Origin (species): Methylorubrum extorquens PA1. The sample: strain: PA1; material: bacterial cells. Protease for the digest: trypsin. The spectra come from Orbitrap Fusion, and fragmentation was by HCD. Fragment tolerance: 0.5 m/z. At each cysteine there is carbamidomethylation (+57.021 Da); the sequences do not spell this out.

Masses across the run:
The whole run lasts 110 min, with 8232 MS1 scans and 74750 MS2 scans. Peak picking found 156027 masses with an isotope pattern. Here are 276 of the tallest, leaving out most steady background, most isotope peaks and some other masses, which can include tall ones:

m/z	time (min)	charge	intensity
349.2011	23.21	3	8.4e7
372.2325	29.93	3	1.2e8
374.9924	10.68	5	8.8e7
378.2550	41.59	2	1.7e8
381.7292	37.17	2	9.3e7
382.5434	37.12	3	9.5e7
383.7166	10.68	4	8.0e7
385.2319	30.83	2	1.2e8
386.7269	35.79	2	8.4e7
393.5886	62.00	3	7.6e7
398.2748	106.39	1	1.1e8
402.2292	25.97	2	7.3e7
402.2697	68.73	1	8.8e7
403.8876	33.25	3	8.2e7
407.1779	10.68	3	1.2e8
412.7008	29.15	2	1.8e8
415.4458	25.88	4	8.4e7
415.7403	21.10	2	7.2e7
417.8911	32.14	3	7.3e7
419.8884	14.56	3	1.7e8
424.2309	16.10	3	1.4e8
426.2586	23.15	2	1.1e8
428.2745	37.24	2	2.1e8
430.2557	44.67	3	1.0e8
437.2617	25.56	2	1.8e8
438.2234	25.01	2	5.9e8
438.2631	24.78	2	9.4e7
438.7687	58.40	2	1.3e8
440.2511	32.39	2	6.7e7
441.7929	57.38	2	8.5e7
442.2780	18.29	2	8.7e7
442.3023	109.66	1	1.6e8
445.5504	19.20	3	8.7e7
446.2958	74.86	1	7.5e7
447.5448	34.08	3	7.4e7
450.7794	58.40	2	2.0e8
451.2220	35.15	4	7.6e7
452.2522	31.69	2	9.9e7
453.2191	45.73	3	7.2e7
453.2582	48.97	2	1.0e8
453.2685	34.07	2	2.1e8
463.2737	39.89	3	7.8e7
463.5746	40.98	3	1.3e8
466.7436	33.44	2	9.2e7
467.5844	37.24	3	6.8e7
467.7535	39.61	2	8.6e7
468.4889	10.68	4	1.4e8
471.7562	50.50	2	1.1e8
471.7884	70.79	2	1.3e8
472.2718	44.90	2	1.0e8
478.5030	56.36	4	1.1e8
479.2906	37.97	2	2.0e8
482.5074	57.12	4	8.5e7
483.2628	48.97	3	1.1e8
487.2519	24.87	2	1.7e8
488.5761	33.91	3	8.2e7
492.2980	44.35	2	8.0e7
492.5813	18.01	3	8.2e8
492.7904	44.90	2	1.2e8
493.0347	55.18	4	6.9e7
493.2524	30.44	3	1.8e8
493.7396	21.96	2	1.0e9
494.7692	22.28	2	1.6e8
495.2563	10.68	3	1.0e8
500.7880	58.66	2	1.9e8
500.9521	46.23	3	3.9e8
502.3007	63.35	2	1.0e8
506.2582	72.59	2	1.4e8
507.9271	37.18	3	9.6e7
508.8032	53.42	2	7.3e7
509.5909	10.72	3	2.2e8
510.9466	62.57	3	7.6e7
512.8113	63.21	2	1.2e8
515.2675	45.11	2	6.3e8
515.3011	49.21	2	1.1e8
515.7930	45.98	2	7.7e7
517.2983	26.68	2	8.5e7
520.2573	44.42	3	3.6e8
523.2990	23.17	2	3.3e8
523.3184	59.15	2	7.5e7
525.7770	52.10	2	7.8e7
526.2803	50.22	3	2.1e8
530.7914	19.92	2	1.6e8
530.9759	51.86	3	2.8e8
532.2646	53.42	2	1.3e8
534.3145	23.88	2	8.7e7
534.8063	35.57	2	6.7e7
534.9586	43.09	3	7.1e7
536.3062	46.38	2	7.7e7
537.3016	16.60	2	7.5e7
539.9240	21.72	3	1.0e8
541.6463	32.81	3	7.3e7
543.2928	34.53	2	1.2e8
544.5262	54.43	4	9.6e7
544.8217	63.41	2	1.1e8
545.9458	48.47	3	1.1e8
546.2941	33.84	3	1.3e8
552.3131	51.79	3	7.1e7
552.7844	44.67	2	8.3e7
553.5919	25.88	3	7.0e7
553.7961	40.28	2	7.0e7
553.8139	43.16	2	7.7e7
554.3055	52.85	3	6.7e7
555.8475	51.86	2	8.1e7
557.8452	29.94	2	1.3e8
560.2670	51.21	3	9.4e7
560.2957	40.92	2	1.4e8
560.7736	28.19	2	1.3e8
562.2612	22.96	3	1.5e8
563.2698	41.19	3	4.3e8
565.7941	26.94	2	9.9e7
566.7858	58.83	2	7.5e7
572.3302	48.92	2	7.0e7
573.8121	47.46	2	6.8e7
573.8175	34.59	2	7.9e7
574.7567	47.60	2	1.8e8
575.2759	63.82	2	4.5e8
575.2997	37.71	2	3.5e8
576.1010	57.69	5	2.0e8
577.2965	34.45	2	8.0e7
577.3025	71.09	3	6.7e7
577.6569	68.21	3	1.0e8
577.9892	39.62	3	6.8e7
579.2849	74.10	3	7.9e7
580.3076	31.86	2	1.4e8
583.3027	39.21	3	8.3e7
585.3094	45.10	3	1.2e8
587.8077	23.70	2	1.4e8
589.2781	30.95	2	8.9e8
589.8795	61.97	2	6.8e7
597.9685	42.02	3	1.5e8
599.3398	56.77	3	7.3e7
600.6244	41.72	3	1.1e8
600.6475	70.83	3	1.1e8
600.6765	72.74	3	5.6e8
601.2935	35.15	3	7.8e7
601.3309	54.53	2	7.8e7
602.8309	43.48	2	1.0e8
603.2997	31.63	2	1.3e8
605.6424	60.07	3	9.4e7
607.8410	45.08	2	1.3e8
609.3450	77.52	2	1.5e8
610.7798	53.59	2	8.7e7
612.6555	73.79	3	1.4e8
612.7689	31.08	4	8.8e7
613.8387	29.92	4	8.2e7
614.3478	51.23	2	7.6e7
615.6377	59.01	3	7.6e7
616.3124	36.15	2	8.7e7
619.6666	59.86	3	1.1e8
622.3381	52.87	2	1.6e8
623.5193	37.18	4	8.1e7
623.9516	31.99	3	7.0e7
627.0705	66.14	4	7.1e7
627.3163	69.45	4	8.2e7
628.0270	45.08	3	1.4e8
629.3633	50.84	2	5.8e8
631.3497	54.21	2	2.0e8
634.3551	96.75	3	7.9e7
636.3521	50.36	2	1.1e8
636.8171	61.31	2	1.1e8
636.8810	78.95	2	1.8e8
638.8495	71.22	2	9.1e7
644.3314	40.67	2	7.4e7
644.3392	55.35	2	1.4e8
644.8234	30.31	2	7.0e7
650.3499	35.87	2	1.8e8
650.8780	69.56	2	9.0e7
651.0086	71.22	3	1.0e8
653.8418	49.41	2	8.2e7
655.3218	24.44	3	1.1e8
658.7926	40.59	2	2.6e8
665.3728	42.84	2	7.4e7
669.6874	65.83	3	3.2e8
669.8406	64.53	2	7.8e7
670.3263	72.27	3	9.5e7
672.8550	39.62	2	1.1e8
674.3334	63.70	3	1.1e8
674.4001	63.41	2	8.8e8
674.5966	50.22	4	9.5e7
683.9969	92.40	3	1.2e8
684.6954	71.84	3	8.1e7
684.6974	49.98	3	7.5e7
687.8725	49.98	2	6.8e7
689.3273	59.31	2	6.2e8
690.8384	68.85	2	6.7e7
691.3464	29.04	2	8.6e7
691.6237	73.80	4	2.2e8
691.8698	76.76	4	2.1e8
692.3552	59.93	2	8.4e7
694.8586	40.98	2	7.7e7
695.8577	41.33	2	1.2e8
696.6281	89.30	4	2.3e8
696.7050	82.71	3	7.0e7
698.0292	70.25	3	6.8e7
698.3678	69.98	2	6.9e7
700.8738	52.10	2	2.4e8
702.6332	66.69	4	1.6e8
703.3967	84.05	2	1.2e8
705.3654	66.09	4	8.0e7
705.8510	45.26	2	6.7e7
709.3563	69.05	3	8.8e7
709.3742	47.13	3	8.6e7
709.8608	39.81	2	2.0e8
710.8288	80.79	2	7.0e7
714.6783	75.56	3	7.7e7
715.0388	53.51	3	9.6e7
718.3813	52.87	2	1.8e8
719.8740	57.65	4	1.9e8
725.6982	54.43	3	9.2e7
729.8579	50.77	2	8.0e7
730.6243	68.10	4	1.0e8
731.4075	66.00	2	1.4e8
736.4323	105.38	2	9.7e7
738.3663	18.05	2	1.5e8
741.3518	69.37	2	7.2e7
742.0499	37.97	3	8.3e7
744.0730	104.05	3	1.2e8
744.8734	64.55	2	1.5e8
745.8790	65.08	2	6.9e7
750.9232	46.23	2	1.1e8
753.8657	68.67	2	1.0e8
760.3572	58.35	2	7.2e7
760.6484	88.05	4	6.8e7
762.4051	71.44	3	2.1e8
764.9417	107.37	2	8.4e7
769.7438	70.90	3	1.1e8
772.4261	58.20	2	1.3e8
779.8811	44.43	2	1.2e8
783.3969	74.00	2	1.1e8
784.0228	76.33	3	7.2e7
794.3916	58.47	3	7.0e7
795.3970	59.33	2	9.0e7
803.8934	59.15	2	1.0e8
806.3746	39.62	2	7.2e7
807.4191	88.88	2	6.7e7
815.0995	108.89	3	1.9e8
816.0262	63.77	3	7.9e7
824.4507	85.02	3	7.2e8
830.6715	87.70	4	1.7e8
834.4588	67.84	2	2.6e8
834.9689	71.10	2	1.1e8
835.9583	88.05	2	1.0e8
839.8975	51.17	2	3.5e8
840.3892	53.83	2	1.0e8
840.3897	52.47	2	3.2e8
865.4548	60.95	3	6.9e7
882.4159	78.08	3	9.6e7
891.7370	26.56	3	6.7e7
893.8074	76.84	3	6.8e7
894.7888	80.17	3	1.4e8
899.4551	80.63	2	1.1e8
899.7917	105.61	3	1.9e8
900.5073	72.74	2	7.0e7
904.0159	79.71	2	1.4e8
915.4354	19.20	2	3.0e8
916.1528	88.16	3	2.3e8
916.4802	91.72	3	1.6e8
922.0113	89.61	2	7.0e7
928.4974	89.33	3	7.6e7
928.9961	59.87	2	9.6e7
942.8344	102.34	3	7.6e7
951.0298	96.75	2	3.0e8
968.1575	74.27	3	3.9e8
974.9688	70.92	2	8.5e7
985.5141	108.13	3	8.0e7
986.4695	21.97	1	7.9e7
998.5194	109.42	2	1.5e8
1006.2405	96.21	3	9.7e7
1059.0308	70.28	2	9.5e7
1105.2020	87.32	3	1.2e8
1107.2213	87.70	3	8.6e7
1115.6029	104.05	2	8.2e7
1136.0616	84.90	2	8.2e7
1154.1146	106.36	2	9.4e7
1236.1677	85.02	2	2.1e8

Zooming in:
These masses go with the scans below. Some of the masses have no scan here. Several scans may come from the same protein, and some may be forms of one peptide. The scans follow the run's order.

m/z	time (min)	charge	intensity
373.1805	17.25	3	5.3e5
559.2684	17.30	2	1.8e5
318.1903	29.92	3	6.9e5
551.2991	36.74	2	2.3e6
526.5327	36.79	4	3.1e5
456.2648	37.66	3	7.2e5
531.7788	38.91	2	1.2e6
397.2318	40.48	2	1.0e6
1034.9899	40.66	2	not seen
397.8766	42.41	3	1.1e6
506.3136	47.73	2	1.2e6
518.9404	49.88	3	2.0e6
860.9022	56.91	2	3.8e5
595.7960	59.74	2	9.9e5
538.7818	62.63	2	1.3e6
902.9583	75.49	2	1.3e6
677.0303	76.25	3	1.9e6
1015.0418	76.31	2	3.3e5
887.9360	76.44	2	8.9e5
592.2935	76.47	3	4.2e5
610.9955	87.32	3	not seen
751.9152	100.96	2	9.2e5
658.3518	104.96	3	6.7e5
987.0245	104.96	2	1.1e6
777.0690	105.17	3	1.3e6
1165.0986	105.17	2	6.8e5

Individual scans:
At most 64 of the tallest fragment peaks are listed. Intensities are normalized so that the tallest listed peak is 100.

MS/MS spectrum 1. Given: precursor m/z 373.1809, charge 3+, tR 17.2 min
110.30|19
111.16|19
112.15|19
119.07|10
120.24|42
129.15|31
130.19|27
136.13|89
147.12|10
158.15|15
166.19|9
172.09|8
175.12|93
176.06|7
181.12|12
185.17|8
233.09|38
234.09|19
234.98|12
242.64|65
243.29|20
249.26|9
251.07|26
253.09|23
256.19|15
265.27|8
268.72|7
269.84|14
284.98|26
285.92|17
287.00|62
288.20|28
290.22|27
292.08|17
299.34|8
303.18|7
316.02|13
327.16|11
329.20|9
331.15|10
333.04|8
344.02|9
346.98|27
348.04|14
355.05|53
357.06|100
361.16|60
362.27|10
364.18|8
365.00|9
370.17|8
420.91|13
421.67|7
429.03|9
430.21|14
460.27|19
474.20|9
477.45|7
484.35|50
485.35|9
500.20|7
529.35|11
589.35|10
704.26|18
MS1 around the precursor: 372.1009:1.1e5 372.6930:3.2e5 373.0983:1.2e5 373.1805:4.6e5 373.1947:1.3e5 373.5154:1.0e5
Sequences that fit:
1) YLHDEVADR | confident, 99%
From: GntR family transcriptional regulator (KEC54_26610, A0AAX3WPL5, Methylorubrum extorquens)
Interpreted peaks: immonium Y (136.13), y1 (175.12), y3^2+ (181.12), b4^2+ (265.27), y2 (290.22), y3 (361.16), y3 13C (362.27), b6-H2O^2+ (370.17), y4 (460.27), y5 (589.35), y6 (704.26)

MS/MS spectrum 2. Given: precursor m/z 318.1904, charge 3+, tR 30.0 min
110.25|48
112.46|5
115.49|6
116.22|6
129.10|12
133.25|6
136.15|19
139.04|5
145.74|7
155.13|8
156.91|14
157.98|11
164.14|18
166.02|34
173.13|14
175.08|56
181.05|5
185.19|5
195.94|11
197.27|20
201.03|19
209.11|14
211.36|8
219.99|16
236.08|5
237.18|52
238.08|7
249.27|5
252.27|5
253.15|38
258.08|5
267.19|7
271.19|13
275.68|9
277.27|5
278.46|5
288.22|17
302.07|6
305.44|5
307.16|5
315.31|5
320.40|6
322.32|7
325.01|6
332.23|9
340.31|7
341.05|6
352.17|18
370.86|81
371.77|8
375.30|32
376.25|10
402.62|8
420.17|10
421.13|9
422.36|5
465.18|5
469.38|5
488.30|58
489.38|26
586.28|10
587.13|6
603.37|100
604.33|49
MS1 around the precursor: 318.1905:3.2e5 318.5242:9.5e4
Sequences that fit:
1) IVHDLSLR | confident, 99%
From: ATP-binding protein Uup (uup, A0AAX3W9Y0, Methylorubrum extorquens)
Interpreted peaks: immonium H (110.25), y1 (175.08), a2 (185.19), y2-NH3 (271.19), y2 (288.22), a3 (322.32), b3-H2O (332.23), y6^2+ (370.86), y3 (375.30), y3 13C (376.25), y7^2+ (420.17), b4 (465.18), y4 (488.30), y5 (603.37), y5 13C (604.33)

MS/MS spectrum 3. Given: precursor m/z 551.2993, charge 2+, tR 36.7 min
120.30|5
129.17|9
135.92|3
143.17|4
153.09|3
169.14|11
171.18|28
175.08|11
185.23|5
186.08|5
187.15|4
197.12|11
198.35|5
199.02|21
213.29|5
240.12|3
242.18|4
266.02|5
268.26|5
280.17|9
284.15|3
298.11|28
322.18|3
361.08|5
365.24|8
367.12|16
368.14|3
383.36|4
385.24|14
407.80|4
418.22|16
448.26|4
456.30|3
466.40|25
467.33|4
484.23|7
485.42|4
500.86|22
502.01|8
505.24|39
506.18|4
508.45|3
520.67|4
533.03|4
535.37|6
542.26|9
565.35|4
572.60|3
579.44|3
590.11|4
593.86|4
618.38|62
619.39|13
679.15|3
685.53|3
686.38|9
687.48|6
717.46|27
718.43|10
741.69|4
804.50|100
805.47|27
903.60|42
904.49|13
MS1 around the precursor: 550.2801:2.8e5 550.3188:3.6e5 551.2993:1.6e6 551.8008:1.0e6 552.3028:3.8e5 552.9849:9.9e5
Sequences that fit:
1) TPVSVLSGGER | confident, 99%
From: ATP-binding protein Uup (uup, A0AAX3W9Y0, Methylorubrum extorquens)
Interpreted peaks: a2 (171.18), y1 (175.08), b2 (199.02), b3-H2O (280.17), b3 (298.11), y3 (361.08), b4-H2O (367.12), b4-H2O 13C (368.14), b4 (385.24), y4 (418.22), a5 (456.30), b5 (484.23), y10^2+ (500.86), y5 (505.24), y5 13C (506.18), prec-H2O^2+ (542.26), b6-H2O (579.44), y6 (618.38), y6 13C (619.39), y7 (717.46), y7 13C (718.43), y8 (804.50), y8 13C (805.47), y9 (903.60), y9 13C (904.49)

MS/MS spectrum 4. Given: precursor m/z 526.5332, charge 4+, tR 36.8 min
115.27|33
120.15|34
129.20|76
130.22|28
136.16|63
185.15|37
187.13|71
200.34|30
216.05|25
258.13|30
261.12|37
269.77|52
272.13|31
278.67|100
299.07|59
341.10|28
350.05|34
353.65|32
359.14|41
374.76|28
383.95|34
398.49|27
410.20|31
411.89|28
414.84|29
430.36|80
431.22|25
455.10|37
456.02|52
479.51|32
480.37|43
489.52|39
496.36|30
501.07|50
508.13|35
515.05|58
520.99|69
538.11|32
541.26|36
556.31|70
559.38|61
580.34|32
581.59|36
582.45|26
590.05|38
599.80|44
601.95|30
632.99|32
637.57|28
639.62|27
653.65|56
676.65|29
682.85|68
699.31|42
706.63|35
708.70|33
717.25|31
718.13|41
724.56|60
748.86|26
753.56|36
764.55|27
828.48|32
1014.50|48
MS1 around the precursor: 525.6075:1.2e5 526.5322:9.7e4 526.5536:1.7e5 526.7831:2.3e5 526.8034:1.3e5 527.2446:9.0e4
Sequences that fit:
1) SKKPVIAAIYGEEGTEASPR | confident, 99%
From: GntR family transcriptional regulator (KEC54_26610, A0AAX3WPL5, Methylorubrum extorquens)
Interpreted peaks: immonium Y (136.16), y4^2+ or b2 (216.05), y2 (272.13), y3 (359.14), b8^2+ (398.49), y4 (430.36), y4 13C (431.22), b9^2+ (455.10), y5 (559.38), b7 (724.56)

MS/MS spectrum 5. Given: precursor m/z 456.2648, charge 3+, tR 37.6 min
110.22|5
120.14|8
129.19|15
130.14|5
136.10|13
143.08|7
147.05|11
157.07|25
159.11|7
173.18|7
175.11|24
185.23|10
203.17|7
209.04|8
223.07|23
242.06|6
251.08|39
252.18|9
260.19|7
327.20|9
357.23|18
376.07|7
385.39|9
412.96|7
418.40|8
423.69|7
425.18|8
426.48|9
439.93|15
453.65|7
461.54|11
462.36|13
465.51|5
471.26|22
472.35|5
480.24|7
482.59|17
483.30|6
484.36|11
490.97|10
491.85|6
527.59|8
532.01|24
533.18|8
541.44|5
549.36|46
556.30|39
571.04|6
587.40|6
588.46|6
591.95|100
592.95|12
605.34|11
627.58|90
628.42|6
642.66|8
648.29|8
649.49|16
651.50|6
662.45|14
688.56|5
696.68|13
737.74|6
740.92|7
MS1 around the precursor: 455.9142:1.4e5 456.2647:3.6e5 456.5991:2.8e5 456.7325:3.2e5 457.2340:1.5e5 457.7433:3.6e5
Sequences that fit:
1) IAAGLVEPDRAVR | confident, 99%
From: ATP-binding protein Uup (uup, A0AAX3W9Y0, Methylorubrum extorquens)
Interpreted peaks: y1 (175.11), b2 (185.23), y4^2+ (251.08), y3-H2O (327.20), y6^2+ (357.23), y8-H2O^2+ (462.36), y8^2+ (471.26), y4-H2O (483.30), y4-NH3 (484.36), y10^2+ (556.30), y11^2+ (591.95), y12^2+ (627.58)

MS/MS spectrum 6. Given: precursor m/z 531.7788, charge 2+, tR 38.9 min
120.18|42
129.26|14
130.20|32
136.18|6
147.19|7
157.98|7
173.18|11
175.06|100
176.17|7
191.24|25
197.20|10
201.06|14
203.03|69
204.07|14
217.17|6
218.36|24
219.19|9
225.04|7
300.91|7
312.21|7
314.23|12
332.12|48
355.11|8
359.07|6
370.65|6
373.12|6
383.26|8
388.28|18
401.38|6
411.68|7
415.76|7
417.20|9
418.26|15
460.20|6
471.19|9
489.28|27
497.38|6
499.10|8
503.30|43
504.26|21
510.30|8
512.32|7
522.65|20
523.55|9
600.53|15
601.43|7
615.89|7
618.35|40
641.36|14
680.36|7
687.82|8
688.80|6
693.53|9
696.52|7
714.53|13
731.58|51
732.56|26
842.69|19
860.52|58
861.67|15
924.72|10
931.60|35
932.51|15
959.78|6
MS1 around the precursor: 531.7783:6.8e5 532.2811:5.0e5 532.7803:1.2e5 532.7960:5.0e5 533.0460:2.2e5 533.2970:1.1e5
Sequences that fit:
1) MAELETGIAK | confident, 99%
From: ATP-binding protein Uup (uup, A0AAX3W9Y0, Methylorubrum extorquens)
Interpreted peaks: y1-H2O (129.26), y1 (147.19), a2 (175.06), y2-NH3 (201.06), b2 (203.03), y2 (218.36), b3-H2O or y3-NH3 (314.23), b3 (332.12), y4 (388.28), a4 (417.20), y5 (489.28), prec-H2O^2+ (522.65), y6 (618.35), y7-NH3 or b7-H2O (714.53), y7 (731.58), y7 13C (732.56), y8 (860.52), y8 13C (861.67), y9 (931.60), y9 13C (932.51)

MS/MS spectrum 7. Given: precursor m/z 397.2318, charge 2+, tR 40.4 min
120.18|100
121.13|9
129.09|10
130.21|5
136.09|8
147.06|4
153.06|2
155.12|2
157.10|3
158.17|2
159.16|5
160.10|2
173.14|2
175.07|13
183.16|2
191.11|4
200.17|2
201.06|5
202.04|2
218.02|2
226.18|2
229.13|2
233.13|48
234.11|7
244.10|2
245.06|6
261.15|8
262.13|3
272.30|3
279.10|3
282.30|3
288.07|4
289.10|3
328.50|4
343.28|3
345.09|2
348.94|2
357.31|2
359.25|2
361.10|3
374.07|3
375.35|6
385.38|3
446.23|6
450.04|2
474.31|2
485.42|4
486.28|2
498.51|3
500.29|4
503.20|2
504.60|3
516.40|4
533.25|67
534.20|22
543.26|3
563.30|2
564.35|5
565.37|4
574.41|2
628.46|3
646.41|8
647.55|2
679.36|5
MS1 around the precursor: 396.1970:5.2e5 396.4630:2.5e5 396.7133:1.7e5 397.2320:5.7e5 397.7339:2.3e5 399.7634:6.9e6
Sequences that fit:
1) FLSALSR | confident, 99%
From: ATP-binding protein Uup (uup, A0AAX3W9Y0, Methylorubrum extorquens)
Interpreted peaks: y1-H2O (157.10), y1 (175.07), a2 (233.13), y2-NH3 (245.06), b2 (261.15), y2 (262.13), y3 (375.35), y4 (446.23), y5 (533.25), y5 13C (534.20), y6 (646.41), y6 13C (647.55)

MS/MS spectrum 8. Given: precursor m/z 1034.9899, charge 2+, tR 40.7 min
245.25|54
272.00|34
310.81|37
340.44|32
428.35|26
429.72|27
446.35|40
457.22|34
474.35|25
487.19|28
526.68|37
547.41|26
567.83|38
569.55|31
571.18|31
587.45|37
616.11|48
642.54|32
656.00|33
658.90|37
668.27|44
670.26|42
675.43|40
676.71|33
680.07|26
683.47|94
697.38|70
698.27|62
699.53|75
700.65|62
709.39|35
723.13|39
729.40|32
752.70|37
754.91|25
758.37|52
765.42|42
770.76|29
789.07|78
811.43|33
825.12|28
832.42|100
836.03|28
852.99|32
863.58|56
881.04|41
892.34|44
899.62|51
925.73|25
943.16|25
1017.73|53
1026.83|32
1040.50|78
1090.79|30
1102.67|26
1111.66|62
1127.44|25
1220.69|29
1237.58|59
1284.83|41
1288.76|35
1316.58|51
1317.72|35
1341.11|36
Sequences that fit:
1) AAEAMIQATAAHAPSDDAATR | fairly confident, 90%
From: N-methyl-D-aspartate receptor NMDAR2C subunit (BK022_20010, A0A1S1NX85, Methylorubrum extorquens)
Interpreted peaks: b3 (272.00), b5 (474.35), y11-H2O^2+ (547.41), b6 (587.45), y13^2+ (642.54), b7-H2O (697.38), y8 (832.42), y18^2+ (899.62), y10 (1040.50), y11 (1111.66), b13-NH3 (1220.69), b13 (1237.58)

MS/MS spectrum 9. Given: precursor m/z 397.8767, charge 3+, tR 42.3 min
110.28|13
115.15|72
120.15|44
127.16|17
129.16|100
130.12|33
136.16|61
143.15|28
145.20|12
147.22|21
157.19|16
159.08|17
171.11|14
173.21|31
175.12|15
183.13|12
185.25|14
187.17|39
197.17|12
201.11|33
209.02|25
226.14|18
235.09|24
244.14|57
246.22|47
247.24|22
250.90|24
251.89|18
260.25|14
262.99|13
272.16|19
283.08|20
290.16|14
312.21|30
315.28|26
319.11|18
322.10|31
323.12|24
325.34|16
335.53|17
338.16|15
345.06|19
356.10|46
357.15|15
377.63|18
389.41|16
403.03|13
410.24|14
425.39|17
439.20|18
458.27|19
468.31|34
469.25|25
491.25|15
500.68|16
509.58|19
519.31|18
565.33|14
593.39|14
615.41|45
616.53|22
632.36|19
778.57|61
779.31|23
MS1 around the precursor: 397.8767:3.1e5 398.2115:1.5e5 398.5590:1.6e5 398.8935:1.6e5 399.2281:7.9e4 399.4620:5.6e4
Sequences that fit:
1) AAGDVYFAHLK | fairly confident, 95%
From: Porphobilinogen deaminase (hemC, B7KWK1, Methylorubrum extorquens)
Interpreted peaks: immonium H (110.28), a2 (115.15), immonium F (120.15), y1-H2O (129.16), immonium Y (136.16), b2 (143.15), y1 (147.22), y2 (260.25), b4 (315.28), y4 (468.31), y5 (615.41), y5 13C (616.53), y6 (778.57)

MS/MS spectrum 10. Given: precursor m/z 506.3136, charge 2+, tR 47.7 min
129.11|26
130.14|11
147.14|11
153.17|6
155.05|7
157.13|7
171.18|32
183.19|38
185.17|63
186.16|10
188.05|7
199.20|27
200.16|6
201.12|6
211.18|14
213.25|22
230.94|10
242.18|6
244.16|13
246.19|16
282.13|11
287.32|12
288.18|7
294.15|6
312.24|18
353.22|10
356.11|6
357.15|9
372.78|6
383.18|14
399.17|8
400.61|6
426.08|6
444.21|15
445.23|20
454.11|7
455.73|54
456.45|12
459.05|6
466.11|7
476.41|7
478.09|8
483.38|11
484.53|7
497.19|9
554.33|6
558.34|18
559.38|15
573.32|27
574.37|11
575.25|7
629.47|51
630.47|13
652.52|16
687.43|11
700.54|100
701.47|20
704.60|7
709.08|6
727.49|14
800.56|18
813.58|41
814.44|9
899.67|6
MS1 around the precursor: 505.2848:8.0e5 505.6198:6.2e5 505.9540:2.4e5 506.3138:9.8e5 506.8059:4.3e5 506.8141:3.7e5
Sequences that fit:
1) TPIAALAQVK | confident, 99%
From: Porphobilinogen deaminase (hemC, B7KWK1, Methylorubrum extorquens)
Interpreted peaks: y1-H2O (129.11), y1 (147.14), a2 (171.18), b2 (199.20), y2 (246.19), b3-H2O (294.15), b3 (312.24), b4 (383.18), y4 (445.23), y9^2+ (455.73), y5 (558.34), y6 (629.47), y6 13C (630.47), y7 (700.54), y7 13C (701.47), y8 (813.58), y8 13C (814.44)

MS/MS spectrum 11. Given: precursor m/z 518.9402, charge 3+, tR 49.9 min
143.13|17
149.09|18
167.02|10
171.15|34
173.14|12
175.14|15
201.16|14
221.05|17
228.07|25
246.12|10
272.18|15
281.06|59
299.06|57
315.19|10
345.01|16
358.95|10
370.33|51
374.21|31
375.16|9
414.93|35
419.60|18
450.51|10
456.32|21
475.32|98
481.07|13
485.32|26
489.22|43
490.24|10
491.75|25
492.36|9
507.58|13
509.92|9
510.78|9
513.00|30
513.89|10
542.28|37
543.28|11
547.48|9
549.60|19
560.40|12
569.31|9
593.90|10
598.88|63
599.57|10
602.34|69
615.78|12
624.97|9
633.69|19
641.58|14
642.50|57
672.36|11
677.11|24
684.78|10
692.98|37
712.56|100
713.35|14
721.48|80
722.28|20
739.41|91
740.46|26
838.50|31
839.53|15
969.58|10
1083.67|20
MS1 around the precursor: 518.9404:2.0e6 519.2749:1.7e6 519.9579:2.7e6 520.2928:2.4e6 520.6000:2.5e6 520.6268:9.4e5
Sequences that fit:
1) LGTSLNMVHLDQAR | confident, 99%
From: ATP-binding protein Uup (uup, A0AAX3W9Y0, Methylorubrum extorquens)
Interpreted peaks: a2 (143.13), b2 (171.15), y1 (175.14), y2 (246.12), b3 (272.18), y6^2+ (370.33), y3 (374.21), y3 13C (375.16), y7^2+ (419.60), y8^2+ (485.32), y4 (489.22), y4 13C (490.24), prec-H2O^3+ (513.00), y9^2+ (542.28), b6-NH3 (569.31), y10^2+ (598.88), y5 (602.34), y11^2+ (642.50), y12^2+ (692.98), y13^2+ (721.48), y6 (739.41), y6 13C (740.46), y7 (838.50), y7 13C (839.53), y8 (969.58), y9 (1083.67)

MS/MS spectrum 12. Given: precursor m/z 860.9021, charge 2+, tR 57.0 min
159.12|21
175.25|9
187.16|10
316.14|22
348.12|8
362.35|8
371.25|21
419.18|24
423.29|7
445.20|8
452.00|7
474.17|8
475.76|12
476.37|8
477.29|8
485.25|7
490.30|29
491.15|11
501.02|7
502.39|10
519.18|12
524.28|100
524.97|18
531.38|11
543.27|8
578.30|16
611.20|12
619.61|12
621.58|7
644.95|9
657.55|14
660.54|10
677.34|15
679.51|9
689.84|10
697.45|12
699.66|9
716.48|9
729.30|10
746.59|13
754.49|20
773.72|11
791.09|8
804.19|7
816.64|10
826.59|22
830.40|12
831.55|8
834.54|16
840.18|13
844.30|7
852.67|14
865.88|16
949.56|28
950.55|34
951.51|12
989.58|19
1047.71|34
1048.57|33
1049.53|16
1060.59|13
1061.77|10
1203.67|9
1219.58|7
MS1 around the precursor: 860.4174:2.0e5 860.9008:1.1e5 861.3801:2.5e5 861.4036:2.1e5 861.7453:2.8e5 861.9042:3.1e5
Sequences that fit: unassigned

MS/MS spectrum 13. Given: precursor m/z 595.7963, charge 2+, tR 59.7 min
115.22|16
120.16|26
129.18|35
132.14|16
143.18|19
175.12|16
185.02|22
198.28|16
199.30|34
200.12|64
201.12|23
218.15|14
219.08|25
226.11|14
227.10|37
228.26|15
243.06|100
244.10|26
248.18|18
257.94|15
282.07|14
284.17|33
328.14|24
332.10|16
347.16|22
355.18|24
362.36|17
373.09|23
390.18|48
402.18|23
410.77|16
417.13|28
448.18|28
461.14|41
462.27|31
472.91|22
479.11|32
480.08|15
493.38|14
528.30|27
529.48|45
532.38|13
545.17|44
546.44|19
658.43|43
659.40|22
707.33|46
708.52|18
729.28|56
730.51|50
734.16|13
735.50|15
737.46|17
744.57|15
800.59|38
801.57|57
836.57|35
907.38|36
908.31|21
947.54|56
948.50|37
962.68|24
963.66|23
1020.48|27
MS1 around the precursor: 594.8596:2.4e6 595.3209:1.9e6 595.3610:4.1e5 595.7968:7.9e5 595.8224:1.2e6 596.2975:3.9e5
Sequences that fit:
1) GLLAELDGSCR | fairly confident, 85%
From: Porphobilinogen deaminase (hemC, B7KWK1, Methylorubrum extorquens)
Interpreted peaks: a2 (143.18), y1 (175.12), b3 (284.17), b4 (355.18), y4 (479.11), y6 (707.33), y6 13C (708.52), y8 (907.38), y8 13C (908.31), y9 (1020.48)

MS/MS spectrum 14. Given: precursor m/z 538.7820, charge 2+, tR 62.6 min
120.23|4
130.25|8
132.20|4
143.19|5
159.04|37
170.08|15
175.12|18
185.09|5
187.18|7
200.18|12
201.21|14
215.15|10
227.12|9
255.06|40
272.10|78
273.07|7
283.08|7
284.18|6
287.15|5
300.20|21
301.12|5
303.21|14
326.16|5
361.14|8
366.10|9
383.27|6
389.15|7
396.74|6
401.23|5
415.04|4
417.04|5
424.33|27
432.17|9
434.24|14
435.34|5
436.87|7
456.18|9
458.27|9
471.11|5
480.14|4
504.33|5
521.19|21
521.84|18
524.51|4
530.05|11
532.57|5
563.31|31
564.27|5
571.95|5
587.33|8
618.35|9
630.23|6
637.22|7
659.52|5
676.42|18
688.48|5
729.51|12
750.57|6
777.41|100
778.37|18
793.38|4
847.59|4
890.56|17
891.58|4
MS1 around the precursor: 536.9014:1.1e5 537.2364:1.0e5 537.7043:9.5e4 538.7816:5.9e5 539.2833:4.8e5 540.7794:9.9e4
Sequences that fit:
1) WLTLEMQR | confident, 99%
From: ATP-binding protein Uup (uup, A0AAX3W9Y0, Methylorubrum extorquens)
Interpreted peaks: y1 (175.12), a2 (272.10), b2 (300.20), y2 (303.21), b3-H2O (383.27), b3 (401.23), y3 (434.24), y3 13C (435.34), prec-H2O^2+ (530.05), y4 (563.31), y4 13C (564.27), y5 (676.42), y6 (777.41), y6 13C (778.37), y7 (890.56), y7 13C (891.58)

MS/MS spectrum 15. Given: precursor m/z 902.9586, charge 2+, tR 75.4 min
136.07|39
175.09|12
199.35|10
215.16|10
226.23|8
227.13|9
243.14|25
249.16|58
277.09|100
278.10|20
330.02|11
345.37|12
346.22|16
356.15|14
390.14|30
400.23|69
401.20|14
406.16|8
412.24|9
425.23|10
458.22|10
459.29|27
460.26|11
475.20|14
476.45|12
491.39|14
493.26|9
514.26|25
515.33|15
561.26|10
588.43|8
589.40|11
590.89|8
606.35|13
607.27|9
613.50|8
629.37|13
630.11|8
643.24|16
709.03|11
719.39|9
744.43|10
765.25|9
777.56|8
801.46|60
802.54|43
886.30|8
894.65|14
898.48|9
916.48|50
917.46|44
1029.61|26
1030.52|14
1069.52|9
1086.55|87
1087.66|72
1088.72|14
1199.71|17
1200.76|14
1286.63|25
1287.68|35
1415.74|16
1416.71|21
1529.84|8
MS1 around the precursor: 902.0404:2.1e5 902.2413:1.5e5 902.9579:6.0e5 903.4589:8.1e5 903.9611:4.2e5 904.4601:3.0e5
Sequences that fit:
1) YLLESLGLDGTENPQR | confident, 99%
From: ATP-binding protein Uup (uup, A0AAX3W9Y0, Methylorubrum extorquens)
Interpreted peaks: y1 (175.09), a2 (249.16), b2 (277.09), b3 (390.14), y3 (400.23), y3 13C (401.20), a4 (491.39), y4 (514.26), b5-H2O (588.43), b5 (606.35), y5 (643.24), b6 (719.39), y6 (744.43), y14^2+ (765.25), y7 (801.46), y8-H2O (898.48), y8 (916.48), y9 (1029.61), y9 13C (1030.52), y10-NH3 (1069.52), y10 (1086.55), y10 13C (1087.66), y11 (1199.71), y11 13C (1200.76), y12 (1286.63), y13 (1415.74)

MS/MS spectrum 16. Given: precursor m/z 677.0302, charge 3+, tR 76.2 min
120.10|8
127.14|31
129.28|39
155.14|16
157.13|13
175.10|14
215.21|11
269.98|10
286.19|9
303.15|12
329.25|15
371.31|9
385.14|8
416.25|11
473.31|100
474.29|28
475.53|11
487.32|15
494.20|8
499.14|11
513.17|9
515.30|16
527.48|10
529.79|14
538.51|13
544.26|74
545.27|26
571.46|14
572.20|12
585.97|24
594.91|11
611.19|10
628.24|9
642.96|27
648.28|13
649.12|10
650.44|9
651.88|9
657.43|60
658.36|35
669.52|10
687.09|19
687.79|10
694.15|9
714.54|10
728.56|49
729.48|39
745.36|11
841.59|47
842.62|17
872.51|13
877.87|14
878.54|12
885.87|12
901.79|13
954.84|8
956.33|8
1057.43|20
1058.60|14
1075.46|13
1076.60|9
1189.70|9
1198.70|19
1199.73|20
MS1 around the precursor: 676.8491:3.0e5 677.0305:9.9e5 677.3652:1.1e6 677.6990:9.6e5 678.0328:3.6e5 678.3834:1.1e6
Sequences that fit:
1) KLEAGECDATLLALAGLQR | confident, 99%
From: Porphobilinogen deaminase (hemC, B7KWK1, Methylorubrum extorquens)
Interpreted peaks: y1-H2O (157.13), y1 (175.10), y2-NH3 (286.19), y2 (303.15), y6^2+ (329.25), b3 (371.31), y3 (416.25), y4 (473.31), y4 13C (474.29), b10^2+ (538.51), y5 (544.26), y5 13C (545.27), b11-H2O^2+ (585.97), b11^2+ (594.91), b6 (628.24), y6 (657.43), b13^2+ (687.09), y7 (728.56), y8 (841.59), y8 13C (842.62), b10 (1075.46), b10 13C (1076.60)

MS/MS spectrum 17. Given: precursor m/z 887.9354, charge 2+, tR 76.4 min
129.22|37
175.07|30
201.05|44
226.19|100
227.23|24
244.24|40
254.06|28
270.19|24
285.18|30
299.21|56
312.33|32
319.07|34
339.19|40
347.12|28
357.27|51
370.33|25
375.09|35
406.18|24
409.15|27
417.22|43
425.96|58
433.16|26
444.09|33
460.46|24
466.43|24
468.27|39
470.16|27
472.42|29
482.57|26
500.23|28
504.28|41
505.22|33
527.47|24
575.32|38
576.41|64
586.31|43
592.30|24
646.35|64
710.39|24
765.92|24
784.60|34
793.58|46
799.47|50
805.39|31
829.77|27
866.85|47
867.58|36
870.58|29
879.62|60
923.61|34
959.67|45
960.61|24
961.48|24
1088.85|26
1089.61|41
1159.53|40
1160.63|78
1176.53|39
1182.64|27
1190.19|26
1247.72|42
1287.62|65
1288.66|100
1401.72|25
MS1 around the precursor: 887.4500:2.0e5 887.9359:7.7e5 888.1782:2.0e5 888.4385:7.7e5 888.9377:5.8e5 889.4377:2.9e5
Sequences that fit:
1) ATAMLGAAEAELAAAEER | confident, 99%
From: ATP-binding protein Uup (uup, A0AAX3W9Y0, Methylorubrum extorquens)
Interpreted peaks: y1 (175.07), b3-H2O (226.19), b3 (244.24), a4 (347.12), b4-H2O (357.27), b4 (375.09), y3 (433.16), b5-H2O (470.16), y4 (504.28), y5 (575.32), y6 (646.35), y9 (959.67), y9 13C (960.61), y11 (1159.53), b13-H2O (1182.64), y13 (1287.62)

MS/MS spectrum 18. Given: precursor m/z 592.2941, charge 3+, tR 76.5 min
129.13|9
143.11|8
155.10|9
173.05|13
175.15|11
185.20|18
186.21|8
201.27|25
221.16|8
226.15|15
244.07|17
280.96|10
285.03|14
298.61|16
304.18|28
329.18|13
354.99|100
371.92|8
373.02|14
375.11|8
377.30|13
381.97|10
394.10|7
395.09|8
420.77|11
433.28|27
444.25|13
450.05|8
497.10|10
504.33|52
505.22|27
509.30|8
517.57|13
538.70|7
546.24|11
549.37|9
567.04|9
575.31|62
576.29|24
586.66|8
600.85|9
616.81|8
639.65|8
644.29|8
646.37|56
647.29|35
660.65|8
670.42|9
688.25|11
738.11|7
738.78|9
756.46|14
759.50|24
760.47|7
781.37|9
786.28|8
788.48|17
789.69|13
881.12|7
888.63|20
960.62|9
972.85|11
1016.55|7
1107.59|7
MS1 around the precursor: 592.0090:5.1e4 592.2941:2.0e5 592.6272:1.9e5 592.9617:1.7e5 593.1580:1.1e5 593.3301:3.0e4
The same neutral mass as scan 17, in a different charge state and at about the same time. The peaks in common include that scan's b4, y1, y3, y4, y5 and y6.
Sequences that fit:
1) ATAMLGAAEAELAAAEER | confident, 99%
From: ATP-binding protein Uup (uup, A0AAX3W9Y0, Methylorubrum extorquens)
Interpreted peaks: b2-H2O (155.10), b2 (173.05), y1 (175.15), b3-H2O (226.15), y2 (304.18), b4 (375.11), y3 (433.28), b10^2+ (444.25), y4 (504.33), y5 (575.31), y5 13C (576.29), prec-H2O^3+ (586.66), b13^2+ (600.85), y13^2+ (644.29), y6 (646.37), y7 (759.50), y7 13C (760.47), y8 (888.63), b11 (1016.55)

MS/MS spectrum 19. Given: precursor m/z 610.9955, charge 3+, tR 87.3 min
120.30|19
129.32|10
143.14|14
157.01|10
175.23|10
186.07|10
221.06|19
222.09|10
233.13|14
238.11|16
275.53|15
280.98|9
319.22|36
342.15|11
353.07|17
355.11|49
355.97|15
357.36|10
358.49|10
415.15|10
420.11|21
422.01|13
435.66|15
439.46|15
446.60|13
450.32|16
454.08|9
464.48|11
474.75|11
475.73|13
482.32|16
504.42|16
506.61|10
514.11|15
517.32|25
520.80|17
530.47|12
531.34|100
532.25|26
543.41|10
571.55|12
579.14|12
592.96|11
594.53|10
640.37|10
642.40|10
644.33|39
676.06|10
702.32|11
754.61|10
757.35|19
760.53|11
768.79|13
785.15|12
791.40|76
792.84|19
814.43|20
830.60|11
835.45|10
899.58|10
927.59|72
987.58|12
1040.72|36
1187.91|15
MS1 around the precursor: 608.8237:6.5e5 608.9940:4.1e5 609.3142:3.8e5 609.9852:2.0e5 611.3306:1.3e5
Sequences that fit:
1) GDRISLDGLLFLPDGSR | confident, 99%
From: Porphobilinogen deaminase (hemC, B7KWK1, Methylorubrum extorquens)
Interpreted peaks: y1 (175.23), y3 (319.22), b9^2+ (464.48), b10^2+ (520.80), y5 (531.34), y5 13C (532.25), b11^2+ (594.53), b6 (642.40), y6 (644.33), b7 or b14^2+ (757.35), y7 (791.40), b8 (814.43), b9 (927.59), b10 (1040.72)

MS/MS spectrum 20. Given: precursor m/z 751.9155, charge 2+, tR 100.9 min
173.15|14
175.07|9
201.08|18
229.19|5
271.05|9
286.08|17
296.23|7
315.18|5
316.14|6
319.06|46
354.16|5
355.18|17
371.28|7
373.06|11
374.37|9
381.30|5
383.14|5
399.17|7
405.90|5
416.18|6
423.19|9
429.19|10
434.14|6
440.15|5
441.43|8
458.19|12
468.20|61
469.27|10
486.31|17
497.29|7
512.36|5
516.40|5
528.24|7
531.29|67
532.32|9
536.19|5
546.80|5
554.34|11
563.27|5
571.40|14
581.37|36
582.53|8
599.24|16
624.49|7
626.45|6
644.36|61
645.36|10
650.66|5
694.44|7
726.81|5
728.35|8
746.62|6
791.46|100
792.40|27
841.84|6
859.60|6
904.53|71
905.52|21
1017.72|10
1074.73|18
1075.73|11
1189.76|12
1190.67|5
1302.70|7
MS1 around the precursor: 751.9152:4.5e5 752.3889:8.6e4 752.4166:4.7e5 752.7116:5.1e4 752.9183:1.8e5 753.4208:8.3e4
Against scan 19, this peptide measures about 328.15 Da lighter. The peaks in common include that scan's y1, y3, y5, y6 and y7. Moved by the same mass: that scan's b8 to 486.31 (b5 here), b9 to 599.24 (b6 here).
Sequences that fit:
1) ISLDGLLFLPDGSR | confident, 99%
From: Porphobilinogen deaminase (hemC, B7KWK1, Methylorubrum extorquens)
Interpreted peaks: a2 (173.15), y1 (175.07), b2 (201.08), a3 (286.08), b3-H2O (296.23), y3 (319.06), y4-H2O (416.18), b4 (429.19), y4 (434.14), a5 (458.19), b5-H2O (468.20), b5-H2O 13C (469.27), b5 (486.31), y5 (531.29), y5 13C (532.32), a6 (571.40), b6-H2O (581.37), b6-H2O 13C (582.53), b6 (599.24), y6-H2O (626.45), y6 (644.36), y6 13C (645.36), b7-H2O (694.44), y7 (791.46), y7 13C (792.40), b8 (859.60), y8 (904.53), y8 13C (905.52), y9 (1017.72), y10 (1074.73), y10 13C (1075.73), y11 (1189.76), y11 13C (1190.67), y12 (1302.70)

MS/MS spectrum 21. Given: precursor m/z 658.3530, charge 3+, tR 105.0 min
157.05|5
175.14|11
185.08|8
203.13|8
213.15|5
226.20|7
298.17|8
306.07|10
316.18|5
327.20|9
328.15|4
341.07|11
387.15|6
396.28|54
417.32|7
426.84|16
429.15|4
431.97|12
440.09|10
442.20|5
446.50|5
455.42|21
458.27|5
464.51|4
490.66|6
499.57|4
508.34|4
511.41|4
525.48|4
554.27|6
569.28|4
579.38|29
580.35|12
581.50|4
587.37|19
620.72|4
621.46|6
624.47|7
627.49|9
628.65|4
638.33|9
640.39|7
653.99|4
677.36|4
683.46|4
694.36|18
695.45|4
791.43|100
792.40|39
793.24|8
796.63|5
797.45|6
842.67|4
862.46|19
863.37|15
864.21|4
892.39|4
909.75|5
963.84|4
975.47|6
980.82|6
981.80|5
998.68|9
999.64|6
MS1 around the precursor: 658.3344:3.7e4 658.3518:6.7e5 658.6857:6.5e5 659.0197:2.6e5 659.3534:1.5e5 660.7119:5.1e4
Sequences that fit:
1) TTLINLLTGALAPDSGEMR | confident, 99%
From: ATP-binding protein Uup (uup, A0AAX3W9Y0, Methylorubrum extorquens)
Interpreted peaks: y1 or a2 (175.14), b2 (203.13), b3 (316.18), y7^2+ (396.28), y3-H2O (417.32), y8^2+ (431.97), b9-H2O^2+ (455.42), b5-H2O (525.48), y5 (579.38), y5 13C (580.35), y6-NH3 (677.36), y6 (694.36), y6 13C (695.45), y7 (791.43), y7 13C (792.40), y8 (862.46), y9 (975.47), b10 (998.68), b10 13C (999.64)

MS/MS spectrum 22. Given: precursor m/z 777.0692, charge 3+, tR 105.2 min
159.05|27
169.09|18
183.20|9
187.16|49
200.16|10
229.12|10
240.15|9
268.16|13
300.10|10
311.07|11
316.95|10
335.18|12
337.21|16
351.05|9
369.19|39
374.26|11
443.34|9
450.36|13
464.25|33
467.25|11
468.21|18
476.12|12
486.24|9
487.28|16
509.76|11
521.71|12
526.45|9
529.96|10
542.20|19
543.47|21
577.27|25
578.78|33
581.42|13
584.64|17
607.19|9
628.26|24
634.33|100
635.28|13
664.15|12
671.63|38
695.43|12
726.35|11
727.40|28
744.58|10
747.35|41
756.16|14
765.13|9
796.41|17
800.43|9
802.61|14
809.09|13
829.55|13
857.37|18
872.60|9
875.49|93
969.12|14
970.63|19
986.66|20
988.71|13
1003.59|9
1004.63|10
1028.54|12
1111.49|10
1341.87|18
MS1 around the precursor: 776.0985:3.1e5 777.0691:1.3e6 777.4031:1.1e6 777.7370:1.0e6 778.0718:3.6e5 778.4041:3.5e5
Sequences that fit:
1) SVLSVEEMLPAVAQGALGIECR | confident, 99%
From: Porphobilinogen deaminase (hemC, B7KWK1, Methylorubrum extorquens)
Interpreted peaks: b2-H2O (169.09), b2 (187.16), b3 (300.10), y2 (335.18), b4-H2O (369.19), y6^2+ (374.26), y3 (464.25), b5 (486.24), y4 (577.27), b11^2+ (578.78), y5 (634.33), y5 13C (635.28), b13^2+ (664.15), y13^2+ (671.63), b7-H2O (726.35), y6 (747.35), y7-H2O (800.43), y8 or b8 (875.49), b9-H2O (970.63), y9 (1003.59), y13 (1341.87)

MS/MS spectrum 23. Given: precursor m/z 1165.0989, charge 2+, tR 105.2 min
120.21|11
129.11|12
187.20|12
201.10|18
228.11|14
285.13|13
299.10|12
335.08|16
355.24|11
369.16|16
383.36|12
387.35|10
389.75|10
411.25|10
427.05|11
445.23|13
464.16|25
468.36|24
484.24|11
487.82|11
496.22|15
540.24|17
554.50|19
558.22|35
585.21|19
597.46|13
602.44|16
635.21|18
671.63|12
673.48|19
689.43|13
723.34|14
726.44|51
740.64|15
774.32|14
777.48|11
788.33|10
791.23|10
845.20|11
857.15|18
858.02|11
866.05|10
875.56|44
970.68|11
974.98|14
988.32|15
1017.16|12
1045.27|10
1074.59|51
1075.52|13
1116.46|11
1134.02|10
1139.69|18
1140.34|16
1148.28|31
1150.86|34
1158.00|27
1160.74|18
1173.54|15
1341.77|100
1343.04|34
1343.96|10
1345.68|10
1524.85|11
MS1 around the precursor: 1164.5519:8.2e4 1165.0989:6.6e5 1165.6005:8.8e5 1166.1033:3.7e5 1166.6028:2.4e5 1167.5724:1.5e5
Same neutral mass as scan 22, in a different charge state and at about the same time. Recurring here: scan 22's b2, y2, y3, y13 and y13^2+.
Sequences that fit:
1) SVLSVEEMLPAVAQGALGIECR | fairly confident, 90%
From: Porphobilinogen deaminase (hemC, B7KWK1, Methylorubrum extorquens)
Interpreted peaks: b2 (187.20), y2 (335.08), b4-H2O (369.16), b4 (387.35), y3 (464.16), b5-H2O (468.36), b6-H2O (597.46), y13^2+ (671.63), b7-H2O (726.44), y8 or b8 (875.56), b9-H2O (970.68), b9 (988.32), y10 (1074.59), y10 13C (1075.52), y11 (1173.54), y13 (1341.77)

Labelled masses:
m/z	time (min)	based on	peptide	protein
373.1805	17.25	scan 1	YLHDEVADR	GntR family transcriptional regulator (A0AAX3WPL5)
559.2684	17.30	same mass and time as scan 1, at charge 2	YLHDEVADR	GntR family transcriptional regulator (A0AAX3WPL5)
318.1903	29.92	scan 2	IVHDLSLR	uup
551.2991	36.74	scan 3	TPVSVLSGGER	uup
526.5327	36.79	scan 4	SKKPVIAAIYGEEGTEASPR	GntR family transcriptional regulator (A0AAX3WPL5)
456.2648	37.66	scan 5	IAAGLVEPDRAVR	uup
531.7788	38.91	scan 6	MAELETGIAK	uup
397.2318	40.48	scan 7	FLSALSR	uup
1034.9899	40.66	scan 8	AAEAMIQATAAHAPSDDAATR	N-methyl-D-aspartate receptor NMDAR2C subunit (A0A1S1NX85)
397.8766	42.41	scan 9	AAGDVYFAHLK	hemC
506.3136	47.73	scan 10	TPIAALAQVK	hemC
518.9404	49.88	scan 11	LGTSLNMVHLDQAR	uup
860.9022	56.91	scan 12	unassigned	-
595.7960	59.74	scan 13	GLLAELDGSCR	hemC
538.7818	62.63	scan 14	WLTLEMQR	uup
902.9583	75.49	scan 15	YLLESLGLDGTENPQR	uup
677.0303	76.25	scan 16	KLEAGECDATLLALAGLQR	hemC
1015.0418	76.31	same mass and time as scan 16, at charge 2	KLEAGECDATLLALAGLQR	hemC
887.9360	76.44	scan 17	ATAMLGAAEAELAAAEER	uup
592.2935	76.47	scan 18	ATAMLGAAEAELAAAEER	uup
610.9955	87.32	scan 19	GDRISLDGLLFLPDGSR	hemC
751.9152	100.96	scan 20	ISLDGLLFLPDGSR	hemC
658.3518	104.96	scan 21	TTLINLLTGALAPDSGEMR	uup
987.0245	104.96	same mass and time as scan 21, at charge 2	TTLINLLTGALAPDSGEMR	uup
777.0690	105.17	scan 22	SVLSVEEMLPAVAQGALGIECR	hemC
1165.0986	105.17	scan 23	SVLSVEEMLPAVAQGALGIECR	hemC

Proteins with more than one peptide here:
- Scans 1 and 4: 2 peptides of GntR family transcriptional regulator (KEC54_26610, A0AAX3WPL5, Methylorubrum extorquens). These scans cover residues 14-22 and 211-230 of its 230 residues.
- Scans 2, 3, 5, 6, 7, 11, 14, 15, 17, 18 and 21: 10 peptides of ATP-binding protein Uup (uup, A0AAX3W9Y0, Methylorubrum extorquens). These scans cover residues 51-63, 105-120, 179-185, 298-305, 323-355, 401-411, 547-556 and 577-602 of its 607 residues.
- Scans 9, 10, 13, 16, 19, 20, 22 and 23: 7 peptides of Porphobilinogen deaminase (hemC, B7KWK1, Methylorubrum extorquens). These scans cover residues 160-178, 187-208, 235-272 and 299-309 of its 309 residues.